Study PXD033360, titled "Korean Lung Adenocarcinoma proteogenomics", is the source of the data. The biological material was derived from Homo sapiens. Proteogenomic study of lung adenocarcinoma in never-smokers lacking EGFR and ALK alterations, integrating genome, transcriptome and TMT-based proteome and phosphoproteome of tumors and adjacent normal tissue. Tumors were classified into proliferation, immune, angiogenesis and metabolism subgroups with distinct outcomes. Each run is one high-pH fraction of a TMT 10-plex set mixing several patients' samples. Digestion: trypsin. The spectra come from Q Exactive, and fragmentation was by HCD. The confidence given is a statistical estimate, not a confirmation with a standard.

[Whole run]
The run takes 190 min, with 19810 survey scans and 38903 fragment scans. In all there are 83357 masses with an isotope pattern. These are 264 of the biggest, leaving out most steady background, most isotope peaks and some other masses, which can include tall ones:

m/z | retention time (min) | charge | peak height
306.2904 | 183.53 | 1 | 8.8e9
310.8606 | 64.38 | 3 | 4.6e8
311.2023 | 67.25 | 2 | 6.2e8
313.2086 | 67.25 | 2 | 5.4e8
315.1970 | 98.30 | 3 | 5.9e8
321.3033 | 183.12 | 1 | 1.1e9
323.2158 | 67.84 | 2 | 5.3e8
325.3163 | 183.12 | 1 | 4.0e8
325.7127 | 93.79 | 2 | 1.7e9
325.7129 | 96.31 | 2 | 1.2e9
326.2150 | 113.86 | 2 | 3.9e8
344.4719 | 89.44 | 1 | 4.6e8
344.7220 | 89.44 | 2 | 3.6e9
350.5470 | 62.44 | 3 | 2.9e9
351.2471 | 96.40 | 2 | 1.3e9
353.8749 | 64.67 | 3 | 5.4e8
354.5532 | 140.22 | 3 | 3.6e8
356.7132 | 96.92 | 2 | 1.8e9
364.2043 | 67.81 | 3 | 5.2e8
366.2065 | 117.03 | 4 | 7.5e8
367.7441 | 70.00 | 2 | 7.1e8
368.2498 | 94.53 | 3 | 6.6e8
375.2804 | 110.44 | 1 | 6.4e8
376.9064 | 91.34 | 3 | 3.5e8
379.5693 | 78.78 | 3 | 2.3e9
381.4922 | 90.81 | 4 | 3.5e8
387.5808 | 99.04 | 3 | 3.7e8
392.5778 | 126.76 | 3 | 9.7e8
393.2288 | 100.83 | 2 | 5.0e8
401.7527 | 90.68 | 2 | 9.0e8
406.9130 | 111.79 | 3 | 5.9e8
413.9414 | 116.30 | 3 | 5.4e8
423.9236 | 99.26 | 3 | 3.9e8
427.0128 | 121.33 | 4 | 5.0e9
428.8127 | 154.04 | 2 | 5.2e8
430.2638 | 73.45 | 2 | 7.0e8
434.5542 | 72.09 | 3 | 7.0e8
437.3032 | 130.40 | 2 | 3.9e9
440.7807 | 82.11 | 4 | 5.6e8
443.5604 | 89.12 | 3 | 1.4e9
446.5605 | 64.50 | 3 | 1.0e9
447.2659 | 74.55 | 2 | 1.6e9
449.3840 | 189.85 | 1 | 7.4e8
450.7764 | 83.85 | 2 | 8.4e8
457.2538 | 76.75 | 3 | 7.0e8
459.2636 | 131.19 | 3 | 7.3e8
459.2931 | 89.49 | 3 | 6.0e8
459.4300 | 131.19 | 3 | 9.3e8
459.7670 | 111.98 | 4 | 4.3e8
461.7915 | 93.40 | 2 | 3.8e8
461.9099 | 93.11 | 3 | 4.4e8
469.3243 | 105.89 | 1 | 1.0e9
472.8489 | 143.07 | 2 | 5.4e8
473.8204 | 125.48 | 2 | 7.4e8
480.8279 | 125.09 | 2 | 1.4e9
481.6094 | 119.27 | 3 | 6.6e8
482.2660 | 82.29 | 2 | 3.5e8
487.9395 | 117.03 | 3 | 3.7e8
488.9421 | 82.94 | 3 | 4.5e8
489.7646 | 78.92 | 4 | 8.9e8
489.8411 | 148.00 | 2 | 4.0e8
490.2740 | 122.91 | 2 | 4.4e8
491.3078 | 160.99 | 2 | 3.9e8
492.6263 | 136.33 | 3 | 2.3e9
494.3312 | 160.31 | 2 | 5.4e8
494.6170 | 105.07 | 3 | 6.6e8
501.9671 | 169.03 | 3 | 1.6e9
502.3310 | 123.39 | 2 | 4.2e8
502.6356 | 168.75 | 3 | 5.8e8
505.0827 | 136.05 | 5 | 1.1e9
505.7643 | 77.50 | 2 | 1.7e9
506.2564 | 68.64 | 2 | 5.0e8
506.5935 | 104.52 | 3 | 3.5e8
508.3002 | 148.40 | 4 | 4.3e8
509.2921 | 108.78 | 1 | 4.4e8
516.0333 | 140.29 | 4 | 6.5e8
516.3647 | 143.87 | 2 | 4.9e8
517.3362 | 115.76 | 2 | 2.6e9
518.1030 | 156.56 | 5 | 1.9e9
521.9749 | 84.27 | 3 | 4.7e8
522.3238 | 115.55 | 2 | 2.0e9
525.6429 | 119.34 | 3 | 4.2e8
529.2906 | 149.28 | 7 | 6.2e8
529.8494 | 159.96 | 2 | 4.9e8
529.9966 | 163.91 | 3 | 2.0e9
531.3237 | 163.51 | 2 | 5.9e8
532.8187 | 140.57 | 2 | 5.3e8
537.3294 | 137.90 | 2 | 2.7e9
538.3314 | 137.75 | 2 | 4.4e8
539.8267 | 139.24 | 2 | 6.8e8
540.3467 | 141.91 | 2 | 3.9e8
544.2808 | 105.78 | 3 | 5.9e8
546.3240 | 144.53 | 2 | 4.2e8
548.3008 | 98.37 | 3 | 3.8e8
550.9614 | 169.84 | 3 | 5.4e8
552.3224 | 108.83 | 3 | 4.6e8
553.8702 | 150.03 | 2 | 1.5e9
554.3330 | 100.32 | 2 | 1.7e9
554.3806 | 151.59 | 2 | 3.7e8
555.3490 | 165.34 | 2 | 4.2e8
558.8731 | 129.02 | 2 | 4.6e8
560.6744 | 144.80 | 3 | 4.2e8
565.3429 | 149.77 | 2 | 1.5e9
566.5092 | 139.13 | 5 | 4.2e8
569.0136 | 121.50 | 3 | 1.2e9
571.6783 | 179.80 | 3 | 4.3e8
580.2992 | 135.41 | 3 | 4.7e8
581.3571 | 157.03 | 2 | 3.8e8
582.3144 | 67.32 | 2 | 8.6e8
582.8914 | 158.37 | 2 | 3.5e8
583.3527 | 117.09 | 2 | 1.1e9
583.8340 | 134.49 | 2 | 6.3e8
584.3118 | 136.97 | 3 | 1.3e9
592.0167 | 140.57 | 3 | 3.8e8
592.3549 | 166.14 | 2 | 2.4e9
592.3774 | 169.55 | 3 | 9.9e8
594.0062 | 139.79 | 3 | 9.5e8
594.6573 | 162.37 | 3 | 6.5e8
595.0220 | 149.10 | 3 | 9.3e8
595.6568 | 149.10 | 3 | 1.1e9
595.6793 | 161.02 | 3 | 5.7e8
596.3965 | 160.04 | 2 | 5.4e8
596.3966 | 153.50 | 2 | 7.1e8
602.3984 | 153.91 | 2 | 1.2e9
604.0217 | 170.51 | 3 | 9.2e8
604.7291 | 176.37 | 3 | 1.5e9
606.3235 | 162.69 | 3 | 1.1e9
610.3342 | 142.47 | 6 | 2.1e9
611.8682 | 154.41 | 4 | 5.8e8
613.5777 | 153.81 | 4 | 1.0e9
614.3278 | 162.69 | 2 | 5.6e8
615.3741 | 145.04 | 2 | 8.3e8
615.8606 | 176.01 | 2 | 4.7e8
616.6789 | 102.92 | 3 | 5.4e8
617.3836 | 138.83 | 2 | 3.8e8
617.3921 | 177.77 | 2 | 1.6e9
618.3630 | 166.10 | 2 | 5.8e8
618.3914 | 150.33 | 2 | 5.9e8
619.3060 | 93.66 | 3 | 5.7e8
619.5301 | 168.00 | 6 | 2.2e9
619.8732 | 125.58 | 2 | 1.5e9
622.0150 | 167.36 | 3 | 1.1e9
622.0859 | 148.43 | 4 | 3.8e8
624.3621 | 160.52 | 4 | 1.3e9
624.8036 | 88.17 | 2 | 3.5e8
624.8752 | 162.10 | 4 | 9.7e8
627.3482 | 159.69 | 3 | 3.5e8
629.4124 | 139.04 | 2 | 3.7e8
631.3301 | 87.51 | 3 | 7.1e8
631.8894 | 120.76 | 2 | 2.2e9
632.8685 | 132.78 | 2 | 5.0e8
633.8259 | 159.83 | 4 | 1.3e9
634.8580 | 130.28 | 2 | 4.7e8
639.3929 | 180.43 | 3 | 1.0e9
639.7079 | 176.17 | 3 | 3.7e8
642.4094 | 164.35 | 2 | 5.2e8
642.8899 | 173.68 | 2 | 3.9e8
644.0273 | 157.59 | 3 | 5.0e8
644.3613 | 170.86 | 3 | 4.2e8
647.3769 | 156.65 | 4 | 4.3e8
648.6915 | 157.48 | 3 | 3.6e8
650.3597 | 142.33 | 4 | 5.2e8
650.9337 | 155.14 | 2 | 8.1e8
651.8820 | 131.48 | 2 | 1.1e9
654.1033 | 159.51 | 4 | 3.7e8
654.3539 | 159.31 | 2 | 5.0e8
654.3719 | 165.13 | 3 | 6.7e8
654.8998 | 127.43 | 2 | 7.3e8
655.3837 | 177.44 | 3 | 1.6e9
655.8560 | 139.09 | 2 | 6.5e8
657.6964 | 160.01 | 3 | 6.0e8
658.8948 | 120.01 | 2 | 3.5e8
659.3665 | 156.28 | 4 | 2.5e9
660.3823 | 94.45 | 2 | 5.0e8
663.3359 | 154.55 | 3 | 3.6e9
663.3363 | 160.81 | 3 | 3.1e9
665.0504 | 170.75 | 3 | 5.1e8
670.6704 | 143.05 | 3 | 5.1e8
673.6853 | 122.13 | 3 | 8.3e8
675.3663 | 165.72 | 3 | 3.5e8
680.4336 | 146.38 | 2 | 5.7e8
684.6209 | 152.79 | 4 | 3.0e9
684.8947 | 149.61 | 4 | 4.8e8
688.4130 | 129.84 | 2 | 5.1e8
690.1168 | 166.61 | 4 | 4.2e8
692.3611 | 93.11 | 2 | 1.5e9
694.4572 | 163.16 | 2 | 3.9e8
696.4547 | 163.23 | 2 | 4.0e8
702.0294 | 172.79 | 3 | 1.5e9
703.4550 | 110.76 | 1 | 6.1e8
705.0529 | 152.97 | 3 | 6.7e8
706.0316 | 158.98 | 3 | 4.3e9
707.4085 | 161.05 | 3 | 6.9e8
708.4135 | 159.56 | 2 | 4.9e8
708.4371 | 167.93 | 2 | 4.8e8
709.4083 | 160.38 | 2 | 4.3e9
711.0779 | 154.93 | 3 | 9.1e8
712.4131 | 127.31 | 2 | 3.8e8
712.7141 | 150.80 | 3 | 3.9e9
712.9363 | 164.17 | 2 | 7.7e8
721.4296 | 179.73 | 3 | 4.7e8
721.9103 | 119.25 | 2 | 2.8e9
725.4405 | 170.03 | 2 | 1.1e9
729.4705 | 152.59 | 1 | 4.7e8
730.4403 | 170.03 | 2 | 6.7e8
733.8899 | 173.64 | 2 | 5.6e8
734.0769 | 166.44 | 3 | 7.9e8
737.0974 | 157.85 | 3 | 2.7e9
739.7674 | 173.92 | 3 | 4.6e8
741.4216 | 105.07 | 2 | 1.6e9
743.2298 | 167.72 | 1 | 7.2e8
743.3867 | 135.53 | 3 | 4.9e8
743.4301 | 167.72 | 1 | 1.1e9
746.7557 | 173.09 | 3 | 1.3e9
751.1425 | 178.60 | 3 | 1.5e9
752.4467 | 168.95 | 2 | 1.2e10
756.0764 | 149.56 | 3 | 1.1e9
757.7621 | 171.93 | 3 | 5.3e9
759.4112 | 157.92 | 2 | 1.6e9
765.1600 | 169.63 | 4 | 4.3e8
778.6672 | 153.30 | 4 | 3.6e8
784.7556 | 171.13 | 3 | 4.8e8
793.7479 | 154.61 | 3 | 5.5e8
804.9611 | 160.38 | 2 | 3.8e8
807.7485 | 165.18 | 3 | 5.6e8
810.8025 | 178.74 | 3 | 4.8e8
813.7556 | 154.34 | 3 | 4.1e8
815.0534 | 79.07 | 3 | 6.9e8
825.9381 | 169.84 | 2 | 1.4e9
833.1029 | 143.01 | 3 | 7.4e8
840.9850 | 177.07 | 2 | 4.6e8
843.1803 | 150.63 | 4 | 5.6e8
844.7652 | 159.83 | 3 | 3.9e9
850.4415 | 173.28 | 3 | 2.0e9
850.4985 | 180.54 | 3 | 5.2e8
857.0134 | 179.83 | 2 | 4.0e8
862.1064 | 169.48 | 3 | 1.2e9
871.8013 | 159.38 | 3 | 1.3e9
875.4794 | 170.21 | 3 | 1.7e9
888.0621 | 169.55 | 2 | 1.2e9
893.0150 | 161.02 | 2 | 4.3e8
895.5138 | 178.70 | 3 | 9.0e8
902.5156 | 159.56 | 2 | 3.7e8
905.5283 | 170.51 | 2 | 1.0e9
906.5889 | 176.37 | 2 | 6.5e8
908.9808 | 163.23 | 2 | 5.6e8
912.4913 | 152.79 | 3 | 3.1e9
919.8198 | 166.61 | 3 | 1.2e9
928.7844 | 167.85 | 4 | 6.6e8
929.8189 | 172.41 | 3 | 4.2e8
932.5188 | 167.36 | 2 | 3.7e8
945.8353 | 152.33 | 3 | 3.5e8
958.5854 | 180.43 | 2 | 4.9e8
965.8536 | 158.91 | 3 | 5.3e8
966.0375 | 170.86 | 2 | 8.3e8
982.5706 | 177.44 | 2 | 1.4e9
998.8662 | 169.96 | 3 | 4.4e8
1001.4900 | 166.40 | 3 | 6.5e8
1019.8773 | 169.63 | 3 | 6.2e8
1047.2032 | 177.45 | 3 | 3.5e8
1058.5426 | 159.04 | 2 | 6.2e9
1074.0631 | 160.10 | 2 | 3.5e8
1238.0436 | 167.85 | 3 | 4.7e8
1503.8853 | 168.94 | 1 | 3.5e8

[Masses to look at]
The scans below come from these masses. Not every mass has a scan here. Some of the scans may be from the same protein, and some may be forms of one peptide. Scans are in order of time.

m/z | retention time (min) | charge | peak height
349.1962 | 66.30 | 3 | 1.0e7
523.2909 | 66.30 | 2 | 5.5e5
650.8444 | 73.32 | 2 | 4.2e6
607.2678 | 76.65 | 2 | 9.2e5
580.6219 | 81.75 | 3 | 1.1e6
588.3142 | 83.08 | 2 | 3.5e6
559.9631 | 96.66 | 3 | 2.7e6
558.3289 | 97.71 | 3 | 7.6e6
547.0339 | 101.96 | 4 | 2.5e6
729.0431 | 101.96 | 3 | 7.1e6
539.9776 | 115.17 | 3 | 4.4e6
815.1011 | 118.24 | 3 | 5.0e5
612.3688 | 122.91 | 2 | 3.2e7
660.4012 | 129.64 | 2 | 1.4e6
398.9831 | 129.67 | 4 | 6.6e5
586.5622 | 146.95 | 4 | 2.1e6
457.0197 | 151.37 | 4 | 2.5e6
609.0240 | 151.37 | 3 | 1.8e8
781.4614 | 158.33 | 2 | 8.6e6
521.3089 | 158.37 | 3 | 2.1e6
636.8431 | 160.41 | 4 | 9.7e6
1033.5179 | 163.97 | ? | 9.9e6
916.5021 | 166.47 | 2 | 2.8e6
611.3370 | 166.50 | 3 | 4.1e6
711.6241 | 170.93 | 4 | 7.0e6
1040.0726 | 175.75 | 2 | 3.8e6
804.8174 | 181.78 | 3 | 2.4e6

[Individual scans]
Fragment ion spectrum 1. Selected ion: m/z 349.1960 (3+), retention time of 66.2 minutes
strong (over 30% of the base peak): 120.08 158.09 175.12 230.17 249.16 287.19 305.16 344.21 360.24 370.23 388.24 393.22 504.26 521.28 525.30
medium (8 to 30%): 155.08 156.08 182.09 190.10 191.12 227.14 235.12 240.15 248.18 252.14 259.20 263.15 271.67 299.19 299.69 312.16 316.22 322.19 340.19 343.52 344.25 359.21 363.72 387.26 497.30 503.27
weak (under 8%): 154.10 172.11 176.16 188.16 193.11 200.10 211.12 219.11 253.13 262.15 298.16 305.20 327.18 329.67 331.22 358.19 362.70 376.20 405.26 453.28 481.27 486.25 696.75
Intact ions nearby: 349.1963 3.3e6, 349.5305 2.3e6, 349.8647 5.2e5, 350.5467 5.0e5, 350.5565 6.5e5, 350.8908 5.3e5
Match: [TMT6plex]-GTHQAFR
Confidence: very strong
Protein: NBAS subunit of NRZ tethering complex (NBAS, A2RRP1)
What each peak is: imm(F) at 120.08, y1-NH3 at 158.09, int QA-CO at 172.11, y1 at 175.12, int AF-CO at 191.12, int QA at 200.10, int AF at 219.11, tag ion at 230.17, a1 at 259.20, b3²⁺ at 263.15, b1 at 287.19, y2-NH3 at 305.16, y2 at 322.19, b4²⁺ at 327.18, y5²⁺ at 329.67, prec-NH3³⁺ at 343.52, a2 at 360.24, b5²⁺ at 362.70, b2-H2O at 370.23, y3-NH3 at 376.20, b2 at 388.24, y3 at 393.22, a3 at 497.30, y4-H2O at 503.27, y4-NH3 at 504.26, y4 at 521.28, b3 at 525.30

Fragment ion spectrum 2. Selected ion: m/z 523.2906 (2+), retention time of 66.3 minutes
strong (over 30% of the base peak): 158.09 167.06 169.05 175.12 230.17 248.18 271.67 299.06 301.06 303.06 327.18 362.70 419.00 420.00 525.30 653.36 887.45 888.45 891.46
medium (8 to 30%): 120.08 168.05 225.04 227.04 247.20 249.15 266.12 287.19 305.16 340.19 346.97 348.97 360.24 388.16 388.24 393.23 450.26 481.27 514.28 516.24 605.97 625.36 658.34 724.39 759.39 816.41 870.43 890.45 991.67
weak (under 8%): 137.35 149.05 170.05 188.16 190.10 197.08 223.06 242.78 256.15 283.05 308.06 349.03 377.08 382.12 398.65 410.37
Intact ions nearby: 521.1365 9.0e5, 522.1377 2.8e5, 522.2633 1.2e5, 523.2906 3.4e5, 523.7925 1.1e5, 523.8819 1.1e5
Same neutral mass as scan 1, in a different charge state and at about the same time. Shared peaks include scan 1's b1, b2, b3, b4²⁺, b5²⁺, y1 and y3.
Match: [TMT6plex]-GTHQAFR
Confidence: very strong
Protein: NBAS subunit of NRZ tethering complex (NBAS, A2RRP1)
What each peak is: imm(F) at 120.08, y1-NH3 at 158.09, y1 at 175.12, tag ion at 230.17, b1 at 287.19, y2-NH3 at 305.16, b4²⁺ at 327.18, a2 at 360.24, b5²⁺ at 362.70, b2 at 388.24, y3 at 393.23, prec-H2O²⁺ at 514.28, b3 at 525.30, a4 at 625.36, b4 at 653.36, y5 at 658.34, b5 at 724.39, y6 at 759.39

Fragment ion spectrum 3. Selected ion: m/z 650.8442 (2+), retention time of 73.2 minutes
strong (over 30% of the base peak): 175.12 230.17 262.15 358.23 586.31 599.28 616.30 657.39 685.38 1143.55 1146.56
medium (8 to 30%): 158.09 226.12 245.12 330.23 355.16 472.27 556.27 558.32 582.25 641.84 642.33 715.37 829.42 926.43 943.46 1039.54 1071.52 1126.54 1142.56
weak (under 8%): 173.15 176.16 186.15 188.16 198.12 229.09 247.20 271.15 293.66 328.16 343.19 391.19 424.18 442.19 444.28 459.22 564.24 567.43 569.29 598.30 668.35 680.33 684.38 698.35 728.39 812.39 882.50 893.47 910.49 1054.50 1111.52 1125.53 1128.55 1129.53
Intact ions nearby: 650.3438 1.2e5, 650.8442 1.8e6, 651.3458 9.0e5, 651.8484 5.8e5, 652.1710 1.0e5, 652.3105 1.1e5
Match: [TMT6plex]-QNNVPQESR
Confidence: very strong
Protein: Mediator of RNA polymerase II transcription subunit 23 (MED23, Q9ULK4)
What each peak is: y1-NH3 at 158.09, y1 at 175.12, int PQ-CO at 198.12, int PQ at 226.12, int NN at 229.09, tag ion at 230.17, y2-NH3 at 245.12, y2 at 262.15, int NNV at 328.16, a1 at 330.23, int PQE at 355.16, b1 at 358.23, y3 at 391.19, int PQES at 442.19, a2 at 444.28, b2 at 472.27, a3 at 558.32, b3-NH3 at 569.29, b3 at 586.31, y5-H2O at 598.30, y5-NH3 at 599.28, y5 at 616.30, prec-H2O²⁺ at 641.84, prec-NH3²⁺ at 642.33, a4 at 657.39, b4-NH3 at 668.35, b4 at 685.38, y6-NH3 at 698.35, y6 at 715.37, y7-NH3 at 812.39, y7 at 829.42, a6 at 882.50, b6-NH3 at 893.47, b6 at 910.49, y8-NH3 at 926.43, y8 at 943.46, b7 at 1039.54

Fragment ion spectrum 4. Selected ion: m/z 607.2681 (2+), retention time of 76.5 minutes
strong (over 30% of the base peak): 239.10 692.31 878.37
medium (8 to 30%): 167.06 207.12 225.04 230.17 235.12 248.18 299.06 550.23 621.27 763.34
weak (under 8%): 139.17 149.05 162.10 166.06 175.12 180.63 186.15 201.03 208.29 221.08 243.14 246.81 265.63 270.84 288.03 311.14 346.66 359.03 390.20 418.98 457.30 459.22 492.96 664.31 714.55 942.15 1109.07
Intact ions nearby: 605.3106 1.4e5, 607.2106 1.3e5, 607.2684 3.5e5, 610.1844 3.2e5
Match: none found

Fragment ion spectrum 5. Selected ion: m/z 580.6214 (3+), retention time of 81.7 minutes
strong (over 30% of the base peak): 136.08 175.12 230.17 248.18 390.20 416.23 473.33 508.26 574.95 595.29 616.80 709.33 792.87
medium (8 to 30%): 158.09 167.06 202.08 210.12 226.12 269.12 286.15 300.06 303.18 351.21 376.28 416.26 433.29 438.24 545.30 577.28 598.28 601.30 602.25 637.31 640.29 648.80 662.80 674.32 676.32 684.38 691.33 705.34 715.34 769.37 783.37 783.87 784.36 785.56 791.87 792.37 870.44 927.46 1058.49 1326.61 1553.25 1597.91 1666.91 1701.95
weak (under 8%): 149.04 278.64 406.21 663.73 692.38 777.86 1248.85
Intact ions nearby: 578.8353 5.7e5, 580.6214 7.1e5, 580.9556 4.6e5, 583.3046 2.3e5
Match: [TMT6plex]-YDSNSGGEREIQR
Confidence: very strong
Protein: 26S proteasome regulatory subunit 4 (PSMC1, P62191)
What each peak is: imm(Y) at 136.08, y1-NH3 at 158.09, y1 at 175.12, int SN at 202.08, tag ion at 230.17, y2-NH3 at 286.15, y2 at 303.18, y5²⁺ at 351.21, y3 at 416.26, b2 at 508.26, y4 at 545.30, prec-NH3³⁺ at 574.95, b3-H2O at 577.28, b3 at 595.29, b9²⁺ at 598.28, y11²⁺ at 616.80, b10²⁺ at 662.80, y12²⁺ at 674.32, y5-NH3 at 684.38, b4-H2O at 691.33, b4 at 709.33, b12²⁺ at 783.37, b12²⁺ M+1 at 783.87, y7-NH3 at 870.44, y8-NH3 at 927.46

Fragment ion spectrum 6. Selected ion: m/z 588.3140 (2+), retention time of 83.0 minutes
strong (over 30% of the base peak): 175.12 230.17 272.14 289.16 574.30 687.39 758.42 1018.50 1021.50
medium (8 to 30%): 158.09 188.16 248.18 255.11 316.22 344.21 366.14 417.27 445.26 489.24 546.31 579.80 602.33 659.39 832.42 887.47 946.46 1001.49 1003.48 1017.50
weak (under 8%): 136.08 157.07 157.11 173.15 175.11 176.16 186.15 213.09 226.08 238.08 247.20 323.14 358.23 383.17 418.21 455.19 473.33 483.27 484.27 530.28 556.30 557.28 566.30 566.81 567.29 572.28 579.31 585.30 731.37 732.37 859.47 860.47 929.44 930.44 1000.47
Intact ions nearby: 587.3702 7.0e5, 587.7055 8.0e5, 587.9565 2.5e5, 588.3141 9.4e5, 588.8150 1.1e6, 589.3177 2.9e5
Match: [TMT6plex]-NTELAENR
Confidence: very strong
Protein: Protein TANC1 (TANC1, Q9C0D5)
What each peak is: y1-H2O at 157.11, y1-NH3 at 158.09, y1 at 175.12, tag ion at 230.17, y2-NH3 at 272.14, y2 at 289.16, a1 at 316.22, b1 at 344.21, a2 at 417.27, y3 at 418.21, b2 at 445.26, y4 at 489.24, a3 at 546.31, b3-H2O at 556.30, b3-NH3 at 557.28, b3 at 574.30, prec-H2O²⁺ at 579.31, prec-NH3²⁺ at 579.80, y5-NH3 at 585.30, y5 at 602.33, a4 at 659.39, b4 at 687.39, y6 at 731.37, b5 at 758.42, y7 at 832.42, a6 at 859.47, b6 at 887.47

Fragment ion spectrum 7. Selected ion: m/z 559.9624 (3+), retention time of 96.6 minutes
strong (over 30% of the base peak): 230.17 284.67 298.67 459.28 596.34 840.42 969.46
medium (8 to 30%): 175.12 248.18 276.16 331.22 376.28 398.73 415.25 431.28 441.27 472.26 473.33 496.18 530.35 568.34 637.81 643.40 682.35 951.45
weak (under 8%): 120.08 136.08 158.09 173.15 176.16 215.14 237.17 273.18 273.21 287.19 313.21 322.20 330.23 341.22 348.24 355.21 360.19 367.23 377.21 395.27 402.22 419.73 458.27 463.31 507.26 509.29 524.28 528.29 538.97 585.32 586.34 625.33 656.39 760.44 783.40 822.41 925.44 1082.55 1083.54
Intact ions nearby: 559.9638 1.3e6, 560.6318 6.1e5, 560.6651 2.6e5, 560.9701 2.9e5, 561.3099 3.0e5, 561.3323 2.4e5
Match: [TMT6plex]-TQHLEGTGTFTTR
Confidence: very strong
Protein: Protein TANC1 (TANC1, Q9C0D5)
What each peak is: imm(F) at 120.08, y1-NH3 at 158.09, y1 at 175.12, tag ion at 230.17, b3²⁺ at 298.67, b1 at 331.22, b4²⁺ at 355.21, y3-NH3 at 360.19, y3 at 377.21, b5²⁺ at 419.73, a2 at 431.28, b2-H2O at 441.27, b2 at 459.28, y4-NH3 at 507.26, y4 at 524.28, a3 at 568.34, b3 at 596.34, y5 at 625.33, y6 at 682.35, y7 at 783.40, y8-H2O at 822.41, y8 at 840.42, y9-H2O at 951.45, y9 at 969.46, y10 at 1082.55

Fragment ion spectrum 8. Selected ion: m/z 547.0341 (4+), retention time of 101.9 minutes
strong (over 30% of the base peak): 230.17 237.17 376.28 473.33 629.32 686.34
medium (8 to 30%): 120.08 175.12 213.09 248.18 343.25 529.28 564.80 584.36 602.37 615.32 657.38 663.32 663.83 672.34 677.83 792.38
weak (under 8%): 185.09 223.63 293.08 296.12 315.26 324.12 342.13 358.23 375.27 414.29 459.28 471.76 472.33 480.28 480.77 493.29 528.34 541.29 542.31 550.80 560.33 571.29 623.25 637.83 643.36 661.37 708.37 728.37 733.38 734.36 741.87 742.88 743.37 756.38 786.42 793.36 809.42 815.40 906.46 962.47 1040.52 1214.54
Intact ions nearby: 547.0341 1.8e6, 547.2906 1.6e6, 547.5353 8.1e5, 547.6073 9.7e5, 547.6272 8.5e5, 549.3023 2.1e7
Match: [TMT6plex]-LANEERDAENPDEPK[TMT6plex]
Confidence: very strong
Protein: Rab3 GTPase-activating protein non-catalytic subunit (RAB3GAP2, Q9H2M9)
What each peak is: int PD-CO at 185.09, int PD at 213.09, tag ion at 230.17, y2²⁺ at 237.17, a1 at 315.26, int PDE-H2O at 324.12, int PDE at 342.13, b1 at 343.25, y1 at 376.28, b2 at 414.29, b6²⁺ at 471.76, y2 at 473.33, b3 at 528.34, b7²⁺ at 529.28, b8²⁺ at 564.80, y3-H2O at 584.36, y3 at 602.37, b9²⁺ at 629.32, b4 at 657.38, b10-NH3²⁺ at 677.83, b10²⁺ at 686.34, b5 at 786.42, b12²⁺ at 792.38, b7-NH3 at 1040.52

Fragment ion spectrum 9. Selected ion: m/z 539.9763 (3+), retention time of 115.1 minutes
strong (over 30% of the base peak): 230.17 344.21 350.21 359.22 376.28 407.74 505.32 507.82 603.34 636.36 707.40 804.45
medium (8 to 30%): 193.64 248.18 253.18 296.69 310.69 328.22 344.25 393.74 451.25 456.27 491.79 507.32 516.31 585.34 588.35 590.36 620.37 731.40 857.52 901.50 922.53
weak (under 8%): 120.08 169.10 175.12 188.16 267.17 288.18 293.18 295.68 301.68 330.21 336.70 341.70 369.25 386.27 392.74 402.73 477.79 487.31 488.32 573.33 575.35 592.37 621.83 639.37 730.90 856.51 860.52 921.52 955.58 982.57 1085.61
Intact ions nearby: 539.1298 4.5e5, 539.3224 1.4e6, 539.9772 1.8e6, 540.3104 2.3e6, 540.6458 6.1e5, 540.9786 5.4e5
Match: [TMT6plex]-RFSPPPAMEK[TMT6plex]
Confidence: very strong
Protein: Pseudouridine-5'-phosphatase (PUDP, Q08623)
What each peak is: imm(F) at 120.08, int PA at 169.10, b1²⁺ at 193.64, tag ion at 230.17, b3-H2O²⁺ at 301.68, b3²⁺ at 310.69, b4-H2O²⁺ at 350.21, b4²⁺ at 359.22, y1 at 376.28, b1 at 386.27, y5²⁺ at 402.73, b5²⁺ at 407.74, y6²⁺ at 451.25, b6²⁺ at 456.27, y2-H2O at 487.31, b7²⁺ at 491.79, y2 at 505.32, b2-NH3 at 516.31, a3 at 592.37, b3-NH3 at 603.34, b3 at 620.37, b9²⁺ at 621.83, y3 at 636.36, y4 at 707.40, y5 at 804.45, y6 at 901.50, b7 at 982.57

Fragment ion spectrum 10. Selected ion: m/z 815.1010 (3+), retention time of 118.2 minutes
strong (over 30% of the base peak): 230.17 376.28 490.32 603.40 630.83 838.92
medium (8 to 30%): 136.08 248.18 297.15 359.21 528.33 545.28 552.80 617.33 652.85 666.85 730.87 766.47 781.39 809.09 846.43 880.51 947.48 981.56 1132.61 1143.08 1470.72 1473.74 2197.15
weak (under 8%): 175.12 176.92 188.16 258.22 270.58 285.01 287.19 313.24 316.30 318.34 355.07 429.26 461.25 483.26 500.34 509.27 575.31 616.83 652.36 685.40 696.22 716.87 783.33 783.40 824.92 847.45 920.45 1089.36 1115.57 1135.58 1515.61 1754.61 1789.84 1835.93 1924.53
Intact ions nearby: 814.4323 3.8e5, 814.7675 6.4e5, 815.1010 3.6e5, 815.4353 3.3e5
Match: [TMT6plex]-EYRGQTPAQAETNYLNK[TMT6plex] as its M+2 isotope
Confidence: very strong
Protein: Isoform 2 of Band 4.1-like protein 5 (EPB41L5, Q9HCM4-2) (or a close relative)
What each peak is: imm(Y) at 136.08, tag ion at 230.17, int PAQ at 297.15, b1 at 359.21, y1 at 376.28, y2 at 490.32, y3 at 603.40, b9²⁺ at 630.83, b11²⁺ at 730.87, y4 at 766.47, b12²⁺ at 781.39, b5-NH3 at 846.43, y5 at 880.51, b6-NH3 at 947.48, y6 at 981.56, b8-NH3 at 1115.57

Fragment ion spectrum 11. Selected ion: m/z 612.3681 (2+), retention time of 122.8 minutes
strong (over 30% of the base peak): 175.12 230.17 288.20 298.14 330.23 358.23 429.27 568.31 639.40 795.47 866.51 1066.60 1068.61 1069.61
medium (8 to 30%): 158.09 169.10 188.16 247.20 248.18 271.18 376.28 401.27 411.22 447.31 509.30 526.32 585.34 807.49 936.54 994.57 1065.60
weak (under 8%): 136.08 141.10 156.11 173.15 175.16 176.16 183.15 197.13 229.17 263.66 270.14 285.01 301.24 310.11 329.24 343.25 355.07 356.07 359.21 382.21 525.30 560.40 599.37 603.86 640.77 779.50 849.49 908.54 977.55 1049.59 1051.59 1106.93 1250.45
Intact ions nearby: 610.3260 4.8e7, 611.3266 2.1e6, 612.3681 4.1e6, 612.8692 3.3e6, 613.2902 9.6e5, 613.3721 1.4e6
Match: [TMT6plex]-QAPIPAELR
Confidence: very strong
Protein: Chloride intracellular channel protein 3 (CLIC3, O95833)
What each peak is: int AP-CO at 141.10, y1-NH3 at 158.09, int AP at 169.10, y1 at 175.12, tag ion at 230.17, y2-NH3 at 271.18, y2 at 288.20, int PAE at 298.14, a1 at 330.23, b1 at 358.23, a2 at 401.27, int IPAE at 411.22, b2 at 429.27, b3 at 526.32, y5-NH3 at 568.31, y5 at 585.34, prec-NH3²⁺ at 603.86, b4 at 639.40, a6 at 779.50, y7 at 795.47, b6 at 807.49, y8-NH3 at 849.49, y8 at 866.51, a7 at 908.54, b7 at 936.54

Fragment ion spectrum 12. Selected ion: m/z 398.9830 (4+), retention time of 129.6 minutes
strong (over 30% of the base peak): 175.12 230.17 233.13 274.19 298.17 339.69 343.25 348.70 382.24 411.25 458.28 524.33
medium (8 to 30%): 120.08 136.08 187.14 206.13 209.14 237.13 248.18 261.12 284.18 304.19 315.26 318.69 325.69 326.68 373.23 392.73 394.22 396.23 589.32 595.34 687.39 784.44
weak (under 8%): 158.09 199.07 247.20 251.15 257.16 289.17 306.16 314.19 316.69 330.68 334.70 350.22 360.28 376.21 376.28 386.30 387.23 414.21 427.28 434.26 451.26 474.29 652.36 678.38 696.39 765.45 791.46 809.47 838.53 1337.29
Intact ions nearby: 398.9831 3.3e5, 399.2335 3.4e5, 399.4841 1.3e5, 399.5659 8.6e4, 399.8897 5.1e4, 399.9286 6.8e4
Match: [TMT6plex]-LDHTIPYLHVR
Confidence: very strong
Protein: Isovaleryl-CoA dehydrogenase, mitochondrial (IVD, P26440)
What each peak is: imm(Y) at 136.08, y1-NH3 at 158.09, y1 at 175.12, y3²⁺ at 206.13, int HV-CO at 209.14, tag ion at 230.17, int PY-CO at 233.13, int HV at 237.13, int LH at 251.15, y2-NH3 at 257.16, int PY at 261.12, y2 at 274.19, b3-H2O²⁺ at 289.17, b3²⁺ at 298.17, a1 at 315.26, b4-H2O²⁺ at 339.69, b1 at 343.25, b4²⁺ at 348.70, int LHV at 350.22, y6²⁺ at 392.73, y3-NH3 at 394.22, b5-H2O²⁺ at 396.23, y3 at 411.25, int YLH at 414.21, b2 at 458.28, y4 at 524.33, b3 at 595.34, b4-H2O at 678.38, y5 at 687.39, b4 at 696.39, y6 at 784.44, b5-H2O at 791.46, b5 at 809.47

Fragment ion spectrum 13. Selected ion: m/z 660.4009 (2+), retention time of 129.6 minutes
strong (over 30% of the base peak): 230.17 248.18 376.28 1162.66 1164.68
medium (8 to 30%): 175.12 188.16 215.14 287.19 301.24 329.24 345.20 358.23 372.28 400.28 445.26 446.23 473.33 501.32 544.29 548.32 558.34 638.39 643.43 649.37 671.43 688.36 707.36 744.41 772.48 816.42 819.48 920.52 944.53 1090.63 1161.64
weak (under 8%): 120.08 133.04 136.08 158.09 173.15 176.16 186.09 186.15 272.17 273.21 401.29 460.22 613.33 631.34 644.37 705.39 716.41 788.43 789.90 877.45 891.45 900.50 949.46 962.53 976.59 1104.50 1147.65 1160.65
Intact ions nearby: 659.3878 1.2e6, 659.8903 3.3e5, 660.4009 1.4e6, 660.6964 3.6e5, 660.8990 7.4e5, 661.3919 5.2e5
Match: [TMT6plex]-GLTGLTGDK[TMT6plex]
Confidence: very strong
Protein: Collagen alpha-1(XVI) chain (COL16A1, Q07092)
What each peak is: tag ion at 230.17, b1 at 287.19, a2 at 372.28, y1 at 376.28, b2 at 400.28, a3 at 473.33, b3 at 501.32, y3 at 548.32, b4 at 558.34, a5 at 643.43, y4 at 649.37, b5 at 671.43, b6 at 772.48, y6 at 819.48, y7 at 920.52, b8 at 944.53

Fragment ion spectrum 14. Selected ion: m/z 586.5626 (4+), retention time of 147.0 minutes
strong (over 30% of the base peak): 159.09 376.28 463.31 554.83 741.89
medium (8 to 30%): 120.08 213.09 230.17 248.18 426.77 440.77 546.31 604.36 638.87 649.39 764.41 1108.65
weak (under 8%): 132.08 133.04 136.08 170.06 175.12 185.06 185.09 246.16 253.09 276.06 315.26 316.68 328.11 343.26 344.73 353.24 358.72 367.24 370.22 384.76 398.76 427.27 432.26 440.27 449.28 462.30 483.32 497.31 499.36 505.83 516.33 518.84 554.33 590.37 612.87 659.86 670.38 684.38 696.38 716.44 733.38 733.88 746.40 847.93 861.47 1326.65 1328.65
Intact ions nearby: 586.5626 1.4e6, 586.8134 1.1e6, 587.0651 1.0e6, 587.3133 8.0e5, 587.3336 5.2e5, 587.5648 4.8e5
Match: [TMT6plex]-LRPHFLDVC[Carbamidomethyl]DPDWSK[TMT6plex]
Confidence: very strong
Protein: Phospholipid phosphatase 1 (PLPP1, O14494)
What each peak is: imm(F) at 120.08, imm(C(cam)) at 133.04, imm(W) at 159.09, int DP-CO at 185.09, int DP at 213.09, tag ion at 230.17, int C[Carbamidomethyl]D at 276.06, a1 at 315.26, y3-NH3²⁺ at 316.68, int DPD at 328.11, b1 at 343.26, b4-NH3²⁺ at 358.72, b4²⁺ at 367.24, b7³⁺ at 370.22, y1 at 376.28, b5-NH3²⁺ at 432.26, b5²⁺ at 440.77, y2 at 463.31, b6²⁺ at 497.31, b2 at 499.36, b7-NH3²⁺ at 546.31, b7²⁺ at 554.83, b8²⁺ at 604.36, y3 at 649.39, b9²⁺ at 684.38, b4-NH3 at 716.44, b10-NH3²⁺ at 733.38, b10-NH3²⁺ M+1 at 733.88, b10²⁺ at 741.89, y4-H2O at 746.40, y4 at 764.41, b12²⁺ at 847.93, y5 at 861.47, b7 at 1108.65

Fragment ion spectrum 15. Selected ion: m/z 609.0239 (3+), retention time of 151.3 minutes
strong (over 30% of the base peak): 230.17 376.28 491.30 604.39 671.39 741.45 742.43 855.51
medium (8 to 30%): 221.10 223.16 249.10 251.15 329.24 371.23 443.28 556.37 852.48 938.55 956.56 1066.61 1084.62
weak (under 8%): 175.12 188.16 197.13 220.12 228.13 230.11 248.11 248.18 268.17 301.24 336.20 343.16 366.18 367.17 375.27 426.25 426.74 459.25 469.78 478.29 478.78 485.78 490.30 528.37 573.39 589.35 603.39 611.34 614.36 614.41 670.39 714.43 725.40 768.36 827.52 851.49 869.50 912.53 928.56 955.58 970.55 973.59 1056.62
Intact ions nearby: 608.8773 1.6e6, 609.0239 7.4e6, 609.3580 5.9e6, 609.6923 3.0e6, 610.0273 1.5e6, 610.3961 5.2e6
Match: [TMT6plex]-VNLDALTQHLDK[TMT6plex]
Confidence: very strong
Protein: sn-1-specific diacylglycerol lipase ABHD11 (ABHD11, Q8NFV4)
What each peak is: int HL-CO at 223.16, int NL at 228.13, int TQ at 230.11, tag ion at 230.17, int HL at 251.15, a1 at 301.24, b1 at 329.24, int NLD at 343.16, int HLD at 366.18, int TQH at 367.17, y4²⁺ at 371.23, y1 at 376.28, b2-NH3 at 426.25, y5-NH3²⁺ at 426.74, b2 at 443.28, y6²⁺ at 485.78, y2 at 491.30, a3 at 528.37, b3 at 556.37, y3 at 604.39, b9²⁺ at 611.34, b4 at 671.39, a5 at 714.43, b11²⁺ at 725.40, y4 at 741.45, b5 at 742.43, a6 at 827.52, y5-H2O at 851.49, y5-NH3 at 852.48, b6 at 855.51, y5 at 869.50, a7 at 928.56, b7-H2O at 938.55, b7 at 956.56, y6 at 970.55, a8 at 1056.62, b8-H2O at 1066.61, b8 at 1084.62

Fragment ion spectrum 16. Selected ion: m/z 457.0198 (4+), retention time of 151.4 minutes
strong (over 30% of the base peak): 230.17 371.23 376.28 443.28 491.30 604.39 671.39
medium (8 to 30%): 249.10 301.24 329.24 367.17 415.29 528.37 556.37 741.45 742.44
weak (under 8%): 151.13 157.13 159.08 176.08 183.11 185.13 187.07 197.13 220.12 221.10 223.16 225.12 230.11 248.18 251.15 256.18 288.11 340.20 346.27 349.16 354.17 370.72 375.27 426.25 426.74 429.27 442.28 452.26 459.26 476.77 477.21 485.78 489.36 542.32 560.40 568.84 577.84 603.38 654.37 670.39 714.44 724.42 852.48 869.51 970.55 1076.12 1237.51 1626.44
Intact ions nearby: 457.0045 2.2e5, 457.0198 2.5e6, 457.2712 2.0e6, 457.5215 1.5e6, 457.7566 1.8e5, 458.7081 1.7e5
The same neutral mass as scan 15, in a different charge state and at about the same time. Recurring here: scan 15's y1, y2, y3, y4, y4²⁺, y5, y6 and y6²⁺.
Match: [TMT6plex]-VNLDALTQHLDK[TMT6plex]
Confidence: very strong
Protein: sn-1-specific diacylglycerol lipase ABHD11 (ABHD11, Q8NFV4)
What each peak is: int AL-CO at 157.13, int DA-CO at 159.08, int AL at 185.13, int DA at 187.07, int HL-CO at 223.16, int TQ at 230.11, tag ion at 230.17, int HL at 251.15, a1 at 301.24, b1 at 329.24, int TQH-H2O at 349.16, int TQH at 367.17, y4²⁺ at 371.23, y1 at 376.28, a2 at 415.29, b2-NH3 at 426.25, y5-NH3²⁺ at 426.74, b2 at 443.28, y6-H2O²⁺ at 476.77, y6²⁺ at 485.78, y2 at 491.30, a3 at 528.37, y7²⁺ at 542.32, b3 at 556.37, y8-H2O²⁺ at 568.84, y8²⁺ at 577.84, y3 at 604.39, b4-NH3 at 654.37, b4 at 671.39, b5-H2O at 724.42, y4 at 741.45, y5-NH3 at 852.48, y5 at 869.51, y6 at 970.55

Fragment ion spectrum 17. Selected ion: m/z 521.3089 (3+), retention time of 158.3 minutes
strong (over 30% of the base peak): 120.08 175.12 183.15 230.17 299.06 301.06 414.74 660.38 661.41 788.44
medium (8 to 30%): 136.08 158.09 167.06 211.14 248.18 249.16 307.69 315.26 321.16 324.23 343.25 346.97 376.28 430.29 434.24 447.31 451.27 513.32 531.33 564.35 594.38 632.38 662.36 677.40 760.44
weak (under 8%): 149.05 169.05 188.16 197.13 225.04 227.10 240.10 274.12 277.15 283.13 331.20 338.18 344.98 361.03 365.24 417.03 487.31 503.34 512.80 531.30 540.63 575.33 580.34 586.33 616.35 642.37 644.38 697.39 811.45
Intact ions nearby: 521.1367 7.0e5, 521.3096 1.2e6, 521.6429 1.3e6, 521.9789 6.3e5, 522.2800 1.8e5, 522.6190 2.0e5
Match: [TMT6plex]-LSTEQIPILYR
Confidence: very strong
Protein: Glutamine--fructose-6-phosphate aminotransferase [isomerizing] 2 (GFPT2, O94808)
What each peak is: imm(Y) at 136.08, y1-NH3 at 158.09, y1 at 175.12, int IP-CO at 183.15, int IP at 211.14, tag ion at 230.17, int LY-CO at 249.16, int LY at 277.15, a1 at 315.26, y2-NH3 at 321.16, int IPI at 324.23, y5²⁺ at 331.20, y2 at 338.18, b1 at 343.25, b2 at 430.29, y3-NH3 at 434.24, y3 at 451.27, a3 at 503.34, b3-H2O at 513.32, b3 at 531.33, y4 at 564.35, a4 at 632.38, b4-H2O at 642.37, y5-NH3 at 644.38, b4 at 660.38, y5 at 661.41, a5 at 760.44, b5 at 788.44

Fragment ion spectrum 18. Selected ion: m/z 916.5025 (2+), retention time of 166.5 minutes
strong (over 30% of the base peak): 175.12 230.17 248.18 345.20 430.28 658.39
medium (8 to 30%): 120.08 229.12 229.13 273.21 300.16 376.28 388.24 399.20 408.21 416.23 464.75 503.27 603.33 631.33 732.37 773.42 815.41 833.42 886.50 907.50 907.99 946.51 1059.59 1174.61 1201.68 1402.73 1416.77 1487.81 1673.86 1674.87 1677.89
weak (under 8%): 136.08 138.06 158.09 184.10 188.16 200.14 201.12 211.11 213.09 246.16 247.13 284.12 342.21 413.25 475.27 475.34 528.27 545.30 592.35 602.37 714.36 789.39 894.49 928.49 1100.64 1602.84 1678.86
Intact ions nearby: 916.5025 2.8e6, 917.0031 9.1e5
Match: [TMT6plex]-DASQTTLLDLDALAR
Confidence: very strong
Protein: Ubiquitin carboxyl-terminal hydrolase 34 (USP34, Q70CQ2)
What each peak is: y1-NH3 at 158.09, y1 at 175.12, int LD-CO at 201.12, int LD at 229.12, y2-NH3 at 229.13, tag ion at 230.17, y2 at 246.16, int LDA at 300.16, y3-NH3 at 342.21, b1 at 345.20, a2 at 388.24, y4-NH3 at 413.25, b2 at 416.23, y4 at 430.28, a3 at 475.27, b3 at 503.27, y5-NH3 at 528.27, y5 at 545.30, a4 at 603.33, b4 at 631.33, y6 at 658.39, b5-H2O at 714.36, b5 at 732.37, y7 at 773.42, b6-H2O at 815.41, b6 at 833.42, y8 at 886.50, prec-H2O²⁺ at 907.50, prec-NH3²⁺ at 907.99, b7-H2O at 928.49, b7 at 946.51, b8 at 1059.59, y10 at 1100.64, b9 at 1174.61, y11 at 1201.68, b11 at 1402.73, y13 at 1416.77, y14 at 1487.81

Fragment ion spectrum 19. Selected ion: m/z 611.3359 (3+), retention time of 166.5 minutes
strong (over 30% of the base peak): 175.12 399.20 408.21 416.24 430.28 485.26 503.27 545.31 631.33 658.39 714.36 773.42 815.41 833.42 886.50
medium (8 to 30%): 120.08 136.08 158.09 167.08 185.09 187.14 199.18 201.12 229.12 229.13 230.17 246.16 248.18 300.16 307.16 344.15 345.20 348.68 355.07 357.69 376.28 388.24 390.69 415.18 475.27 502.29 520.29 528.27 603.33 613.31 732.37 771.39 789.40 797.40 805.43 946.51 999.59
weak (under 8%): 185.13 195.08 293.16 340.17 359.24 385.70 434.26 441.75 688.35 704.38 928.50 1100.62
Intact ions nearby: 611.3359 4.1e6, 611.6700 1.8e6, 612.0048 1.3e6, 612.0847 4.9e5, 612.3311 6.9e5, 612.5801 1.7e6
The same neutral mass as scan 18, at another charge and at about the same time. Shared peaks include scan 18's y1, y2, y4, y5, y6, y7, y8 and y10.
Match: [TMT6plex]-DASQTTLLDLDALAR
Confidence: very strong
Protein: Ubiquitin carboxyl-terminal hydrolase 34 (USP34, Q70CQ2)
What each peak is: y1-NH3 at 158.09, y1 at 175.12, int AL at 185.13, int LD-CO at 201.12, int LD at 229.12, y2-NH3 at 229.13, tag ion at 230.17, y2 at 246.16, int LDA at 300.16, int DLD at 344.15, b1 at 345.20, y3 at 359.24, a2 at 388.24, int DLDA at 415.18, b2 at 416.24, y4 at 430.28, a3 at 475.27, b3-H2O at 485.26, b3 at 503.27, y5 at 545.31, a4 at 603.33, b4-H2O at 613.31, b4 at 631.33, y6 at 658.39, a5 at 704.38, b5-H2O at 714.36, b5 at 732.37, y7 at 773.42, a6 at 805.43, b6-H2O at 815.41, b6 at 833.42, y8 at 886.50, b7-H2O at 928.50, b7 at 946.51, y9 at 999.59, y10 at 1100.62

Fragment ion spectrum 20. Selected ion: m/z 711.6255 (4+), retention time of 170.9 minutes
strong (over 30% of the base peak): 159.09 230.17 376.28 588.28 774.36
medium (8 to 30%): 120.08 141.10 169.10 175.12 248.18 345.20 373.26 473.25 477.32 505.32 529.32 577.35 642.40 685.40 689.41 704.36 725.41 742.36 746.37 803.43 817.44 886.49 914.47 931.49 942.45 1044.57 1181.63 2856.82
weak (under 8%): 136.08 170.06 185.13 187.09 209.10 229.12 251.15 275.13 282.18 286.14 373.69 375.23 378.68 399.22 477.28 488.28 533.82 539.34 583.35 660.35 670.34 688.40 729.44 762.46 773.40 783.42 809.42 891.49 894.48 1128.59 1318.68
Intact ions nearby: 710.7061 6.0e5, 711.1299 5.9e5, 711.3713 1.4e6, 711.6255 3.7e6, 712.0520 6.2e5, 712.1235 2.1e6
Match: [TMT6plex]-DQDWPALAVDLAHHLQVSEDVVR as its M+1 isotope
Confidence: very strong
Protein: Rab3 GTPase-activating protein non-catalytic subunit (RAB3GAP2, Q9H2M9)
What each peak is: int PA-CO at 141.10, imm(W) at 159.09, int PA at 169.10, y1 at 175.12, int AL at 185.13, int AH at 209.10, int DL at 229.12, tag ion at 230.17, int HL at 251.15, int HH at 275.13, int PAL at 282.18, int AVD at 286.14, b1 at 345.20, y3 at 373.26, int LAVD at 399.22, b2 at 473.25, y4 at 488.28, b3 at 588.28, y6 at 704.36, a4 at 746.37, b4 at 774.36, y7 at 803.43, y14²⁺ at 809.42, y16²⁺ at 894.48, y8-NH3 at 914.47, y8 at 931.49, b6 at 942.45, y9 at 1044.57, y10 at 1181.63, y11 at 1318.68

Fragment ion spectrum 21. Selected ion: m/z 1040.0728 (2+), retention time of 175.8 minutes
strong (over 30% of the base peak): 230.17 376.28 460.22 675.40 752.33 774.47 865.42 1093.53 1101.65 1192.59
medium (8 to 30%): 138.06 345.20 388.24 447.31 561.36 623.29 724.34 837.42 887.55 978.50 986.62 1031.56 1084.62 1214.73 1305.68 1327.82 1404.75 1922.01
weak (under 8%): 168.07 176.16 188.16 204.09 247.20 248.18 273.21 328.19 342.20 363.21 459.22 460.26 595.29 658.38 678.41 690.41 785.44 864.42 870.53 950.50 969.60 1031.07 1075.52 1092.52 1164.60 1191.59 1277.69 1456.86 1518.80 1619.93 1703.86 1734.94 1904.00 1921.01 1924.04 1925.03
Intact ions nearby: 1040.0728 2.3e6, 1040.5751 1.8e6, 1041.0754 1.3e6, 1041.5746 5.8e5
Match: [TMT6plex]-DDYELIDVLVNNAK[TMT6plex]
Confidence: very strong
Protein: Superkiller complex protein 3 (SKIC3, Q6PGP7)
What each peak is: tag ion at 230.17, int IDV at 328.19, int LID at 342.20, b1 at 345.20, y1 at 376.28, y2 at 447.31, b2 at 460.22, y3 at 561.36, a3 at 595.29, b3 at 623.29, y4-NH3 at 658.38, y4 at 675.40, a4 at 724.34, b4 at 752.33, y5 at 774.47, a5 at 837.42, b5 at 865.42, y6-NH3 at 870.53, y6 at 887.55, a6 at 950.50, y7-NH3 at 969.60, b6 at 978.50, y7 at 986.62, prec-H2O²⁺ at 1031.07, prec-NH3²⁺ at 1031.56, b7-H2O at 1075.52, y8-NH3 at 1084.62, b7 at 1093.53, y8 at 1101.65, a8 at 1164.60, b8 at 1192.59, y9 at 1214.73, a9 at 1277.69, b9 at 1305.68, y10 at 1327.82, b10 at 1404.75, y11 at 1456.86, b11 at 1518.80, y12 at 1619.93, b13 at 1703.86, y13 at 1734.94

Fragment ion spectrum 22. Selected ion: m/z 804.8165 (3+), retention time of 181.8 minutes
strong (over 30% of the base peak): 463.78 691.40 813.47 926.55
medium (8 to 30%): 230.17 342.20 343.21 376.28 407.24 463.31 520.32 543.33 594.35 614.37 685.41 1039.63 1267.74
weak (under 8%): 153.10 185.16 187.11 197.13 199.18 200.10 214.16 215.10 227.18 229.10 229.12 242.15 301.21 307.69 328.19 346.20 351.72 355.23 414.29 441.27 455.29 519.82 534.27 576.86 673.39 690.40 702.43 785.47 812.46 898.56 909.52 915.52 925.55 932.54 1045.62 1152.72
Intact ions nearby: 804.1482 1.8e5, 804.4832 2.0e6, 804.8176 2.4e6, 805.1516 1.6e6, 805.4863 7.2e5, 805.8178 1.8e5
Match: [TMT6plex]-ALEAAQIIIDVLQLPMSK[TMT6plex] as its M+1 isotope
Confidence: very strong
Protein: Pseudouridine-5'-phosphatase (PUDP, Q08623)
What each peak is: int DV-CO at 187.11, int II-CO at 199.18, int AQ at 200.10, int QI-CO at 214.16, int DV at 215.10, int II at 227.18, int PM at 229.10, int ID at 229.12, tag ion at 230.17, int QI at 242.15, b1 at 301.21, int IDV at 328.19, int IID at 342.20, y4²⁺ at 346.20, int QII at 355.23, y1 at 376.28, b2 at 414.29, int IIDV at 441.27, int IIID at 455.29, y2 at 463.31, b3 at 543.33, y3 at 594.35, b4 at 614.37, y4-H2O at 673.39, b5 at 685.41, y4 at 691.40, a6 at 785.47, b6 at 813.47, a7 at 898.56, b7-NH3 at 909.52, y6-NH3 at 915.52, b7 at 926.55, y6 at 932.54, b8 at 1039.63, y7 at 1045.62, b9 at 1152.72, b10 at 1267.74

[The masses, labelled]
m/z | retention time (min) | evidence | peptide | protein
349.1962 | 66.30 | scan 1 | [TMT6plex]-GTHQAFR | NBAS
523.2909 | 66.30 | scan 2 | [TMT6plex]-GTHQAFR | NBAS
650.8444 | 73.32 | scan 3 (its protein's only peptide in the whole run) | [TMT6plex]-QNNVPQESR | MED23 (rests on one peptide)
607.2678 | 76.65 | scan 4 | unknown | -
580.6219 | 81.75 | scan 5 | [TMT6plex]-YDSNSGGEREIQR | PSMC1
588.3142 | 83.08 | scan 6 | [TMT6plex]-NTELAENR | TANC1
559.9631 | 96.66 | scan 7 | [TMT6plex]-TQHLEGTGTFTTR | TANC1
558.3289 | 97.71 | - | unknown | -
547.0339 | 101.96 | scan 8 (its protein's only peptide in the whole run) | [TMT6plex]-LANEERDAENPDEPK[TMT6plex] | RAB3GAP2 (rests on one peptide)
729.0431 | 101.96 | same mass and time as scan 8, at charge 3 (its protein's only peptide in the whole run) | [TMT6plex]-LANEERDAENPDEPK[TMT6plex] | RAB3GAP2 (rests on one peptide)
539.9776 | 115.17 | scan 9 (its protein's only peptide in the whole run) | [TMT6plex]-RFSPPPAMEK[TMT6plex] | PUDP (rests on one peptide)
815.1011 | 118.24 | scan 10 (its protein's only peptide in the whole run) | [TMT6plex]-EYRGQTPAQAETNYLNK[TMT6plex] as its M+2 isotope | EPB41L5 (or a close relative) (rests on one peptide)
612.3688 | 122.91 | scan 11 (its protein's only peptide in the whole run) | [TMT6plex]-QAPIPAELR | CLIC3 (rests on one peptide)
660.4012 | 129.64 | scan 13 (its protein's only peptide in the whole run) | [TMT6plex]-GLTGLTGDK[TMT6plex] | COL16A1 (rests on one peptide)
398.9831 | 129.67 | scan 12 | [TMT6plex]-LDHTIPYLHVR | IVD
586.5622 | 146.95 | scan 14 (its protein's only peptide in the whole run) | [TMT6plex]-LRPHFLDVC[Carbamidomethyl]DPDWSK[TMT6plex] | PLPP1 (rests on one peptide)
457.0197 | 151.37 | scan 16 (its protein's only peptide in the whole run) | [TMT6plex]-VNLDALTQHLDK[TMT6plex] | ABHD11 (rests on one peptide)
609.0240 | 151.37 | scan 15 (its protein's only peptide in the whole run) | [TMT6plex]-VNLDALTQHLDK[TMT6plex] | ABHD11 (rests on one peptide)
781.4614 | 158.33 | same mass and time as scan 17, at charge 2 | [TMT6plex]-LSTEQIPILYR | GFPT2
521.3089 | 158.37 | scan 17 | [TMT6plex]-LSTEQIPILYR | GFPT2
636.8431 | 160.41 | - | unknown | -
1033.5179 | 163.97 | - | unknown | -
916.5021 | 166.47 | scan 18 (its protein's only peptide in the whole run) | [TMT6plex]-DASQTTLLDLDALAR | USP34 (rests on one peptide)
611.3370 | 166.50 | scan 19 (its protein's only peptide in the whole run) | [TMT6plex]-DASQTTLLDLDALAR | USP34 (rests on one peptide)
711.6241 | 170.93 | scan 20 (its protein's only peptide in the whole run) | [TMT6plex]-DQDWPALAVDLAHHLQVSEDVVR as its M+1 isotope | RAB3GAP2 (rests on one peptide)
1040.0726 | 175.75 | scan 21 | [TMT6plex]-DDYELIDVLVNNAK[TMT6plex] | SKIC3
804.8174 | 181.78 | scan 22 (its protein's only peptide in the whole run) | [TMT6plex]-ALEAAQIIIDVLQLPMSK[TMT6plex] as its M+1 isotope | PUDP (rests on one peptide)

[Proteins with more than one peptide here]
- Scans 6 and 7: 2 peptides of Protein TANC1 (TANC1, Q9C0D5). These scans cover residues 401-408 and 1579-1591 of its 1861 residues.
- Scans 8 and 20: 2 peptides of Rab3 GTPase-activating protein non-catalytic subunit (RAB3GAP2, Q9H2M9). These scans cover residues 958-972 and 1249-1271 of its 1393 residues.
- Scans 9 and 22: 2 peptides of Pseudouridine-5'-phosphatase (PUDP, Q08623). These scans cover residues 54-71 and 161-170 of its 228 residues.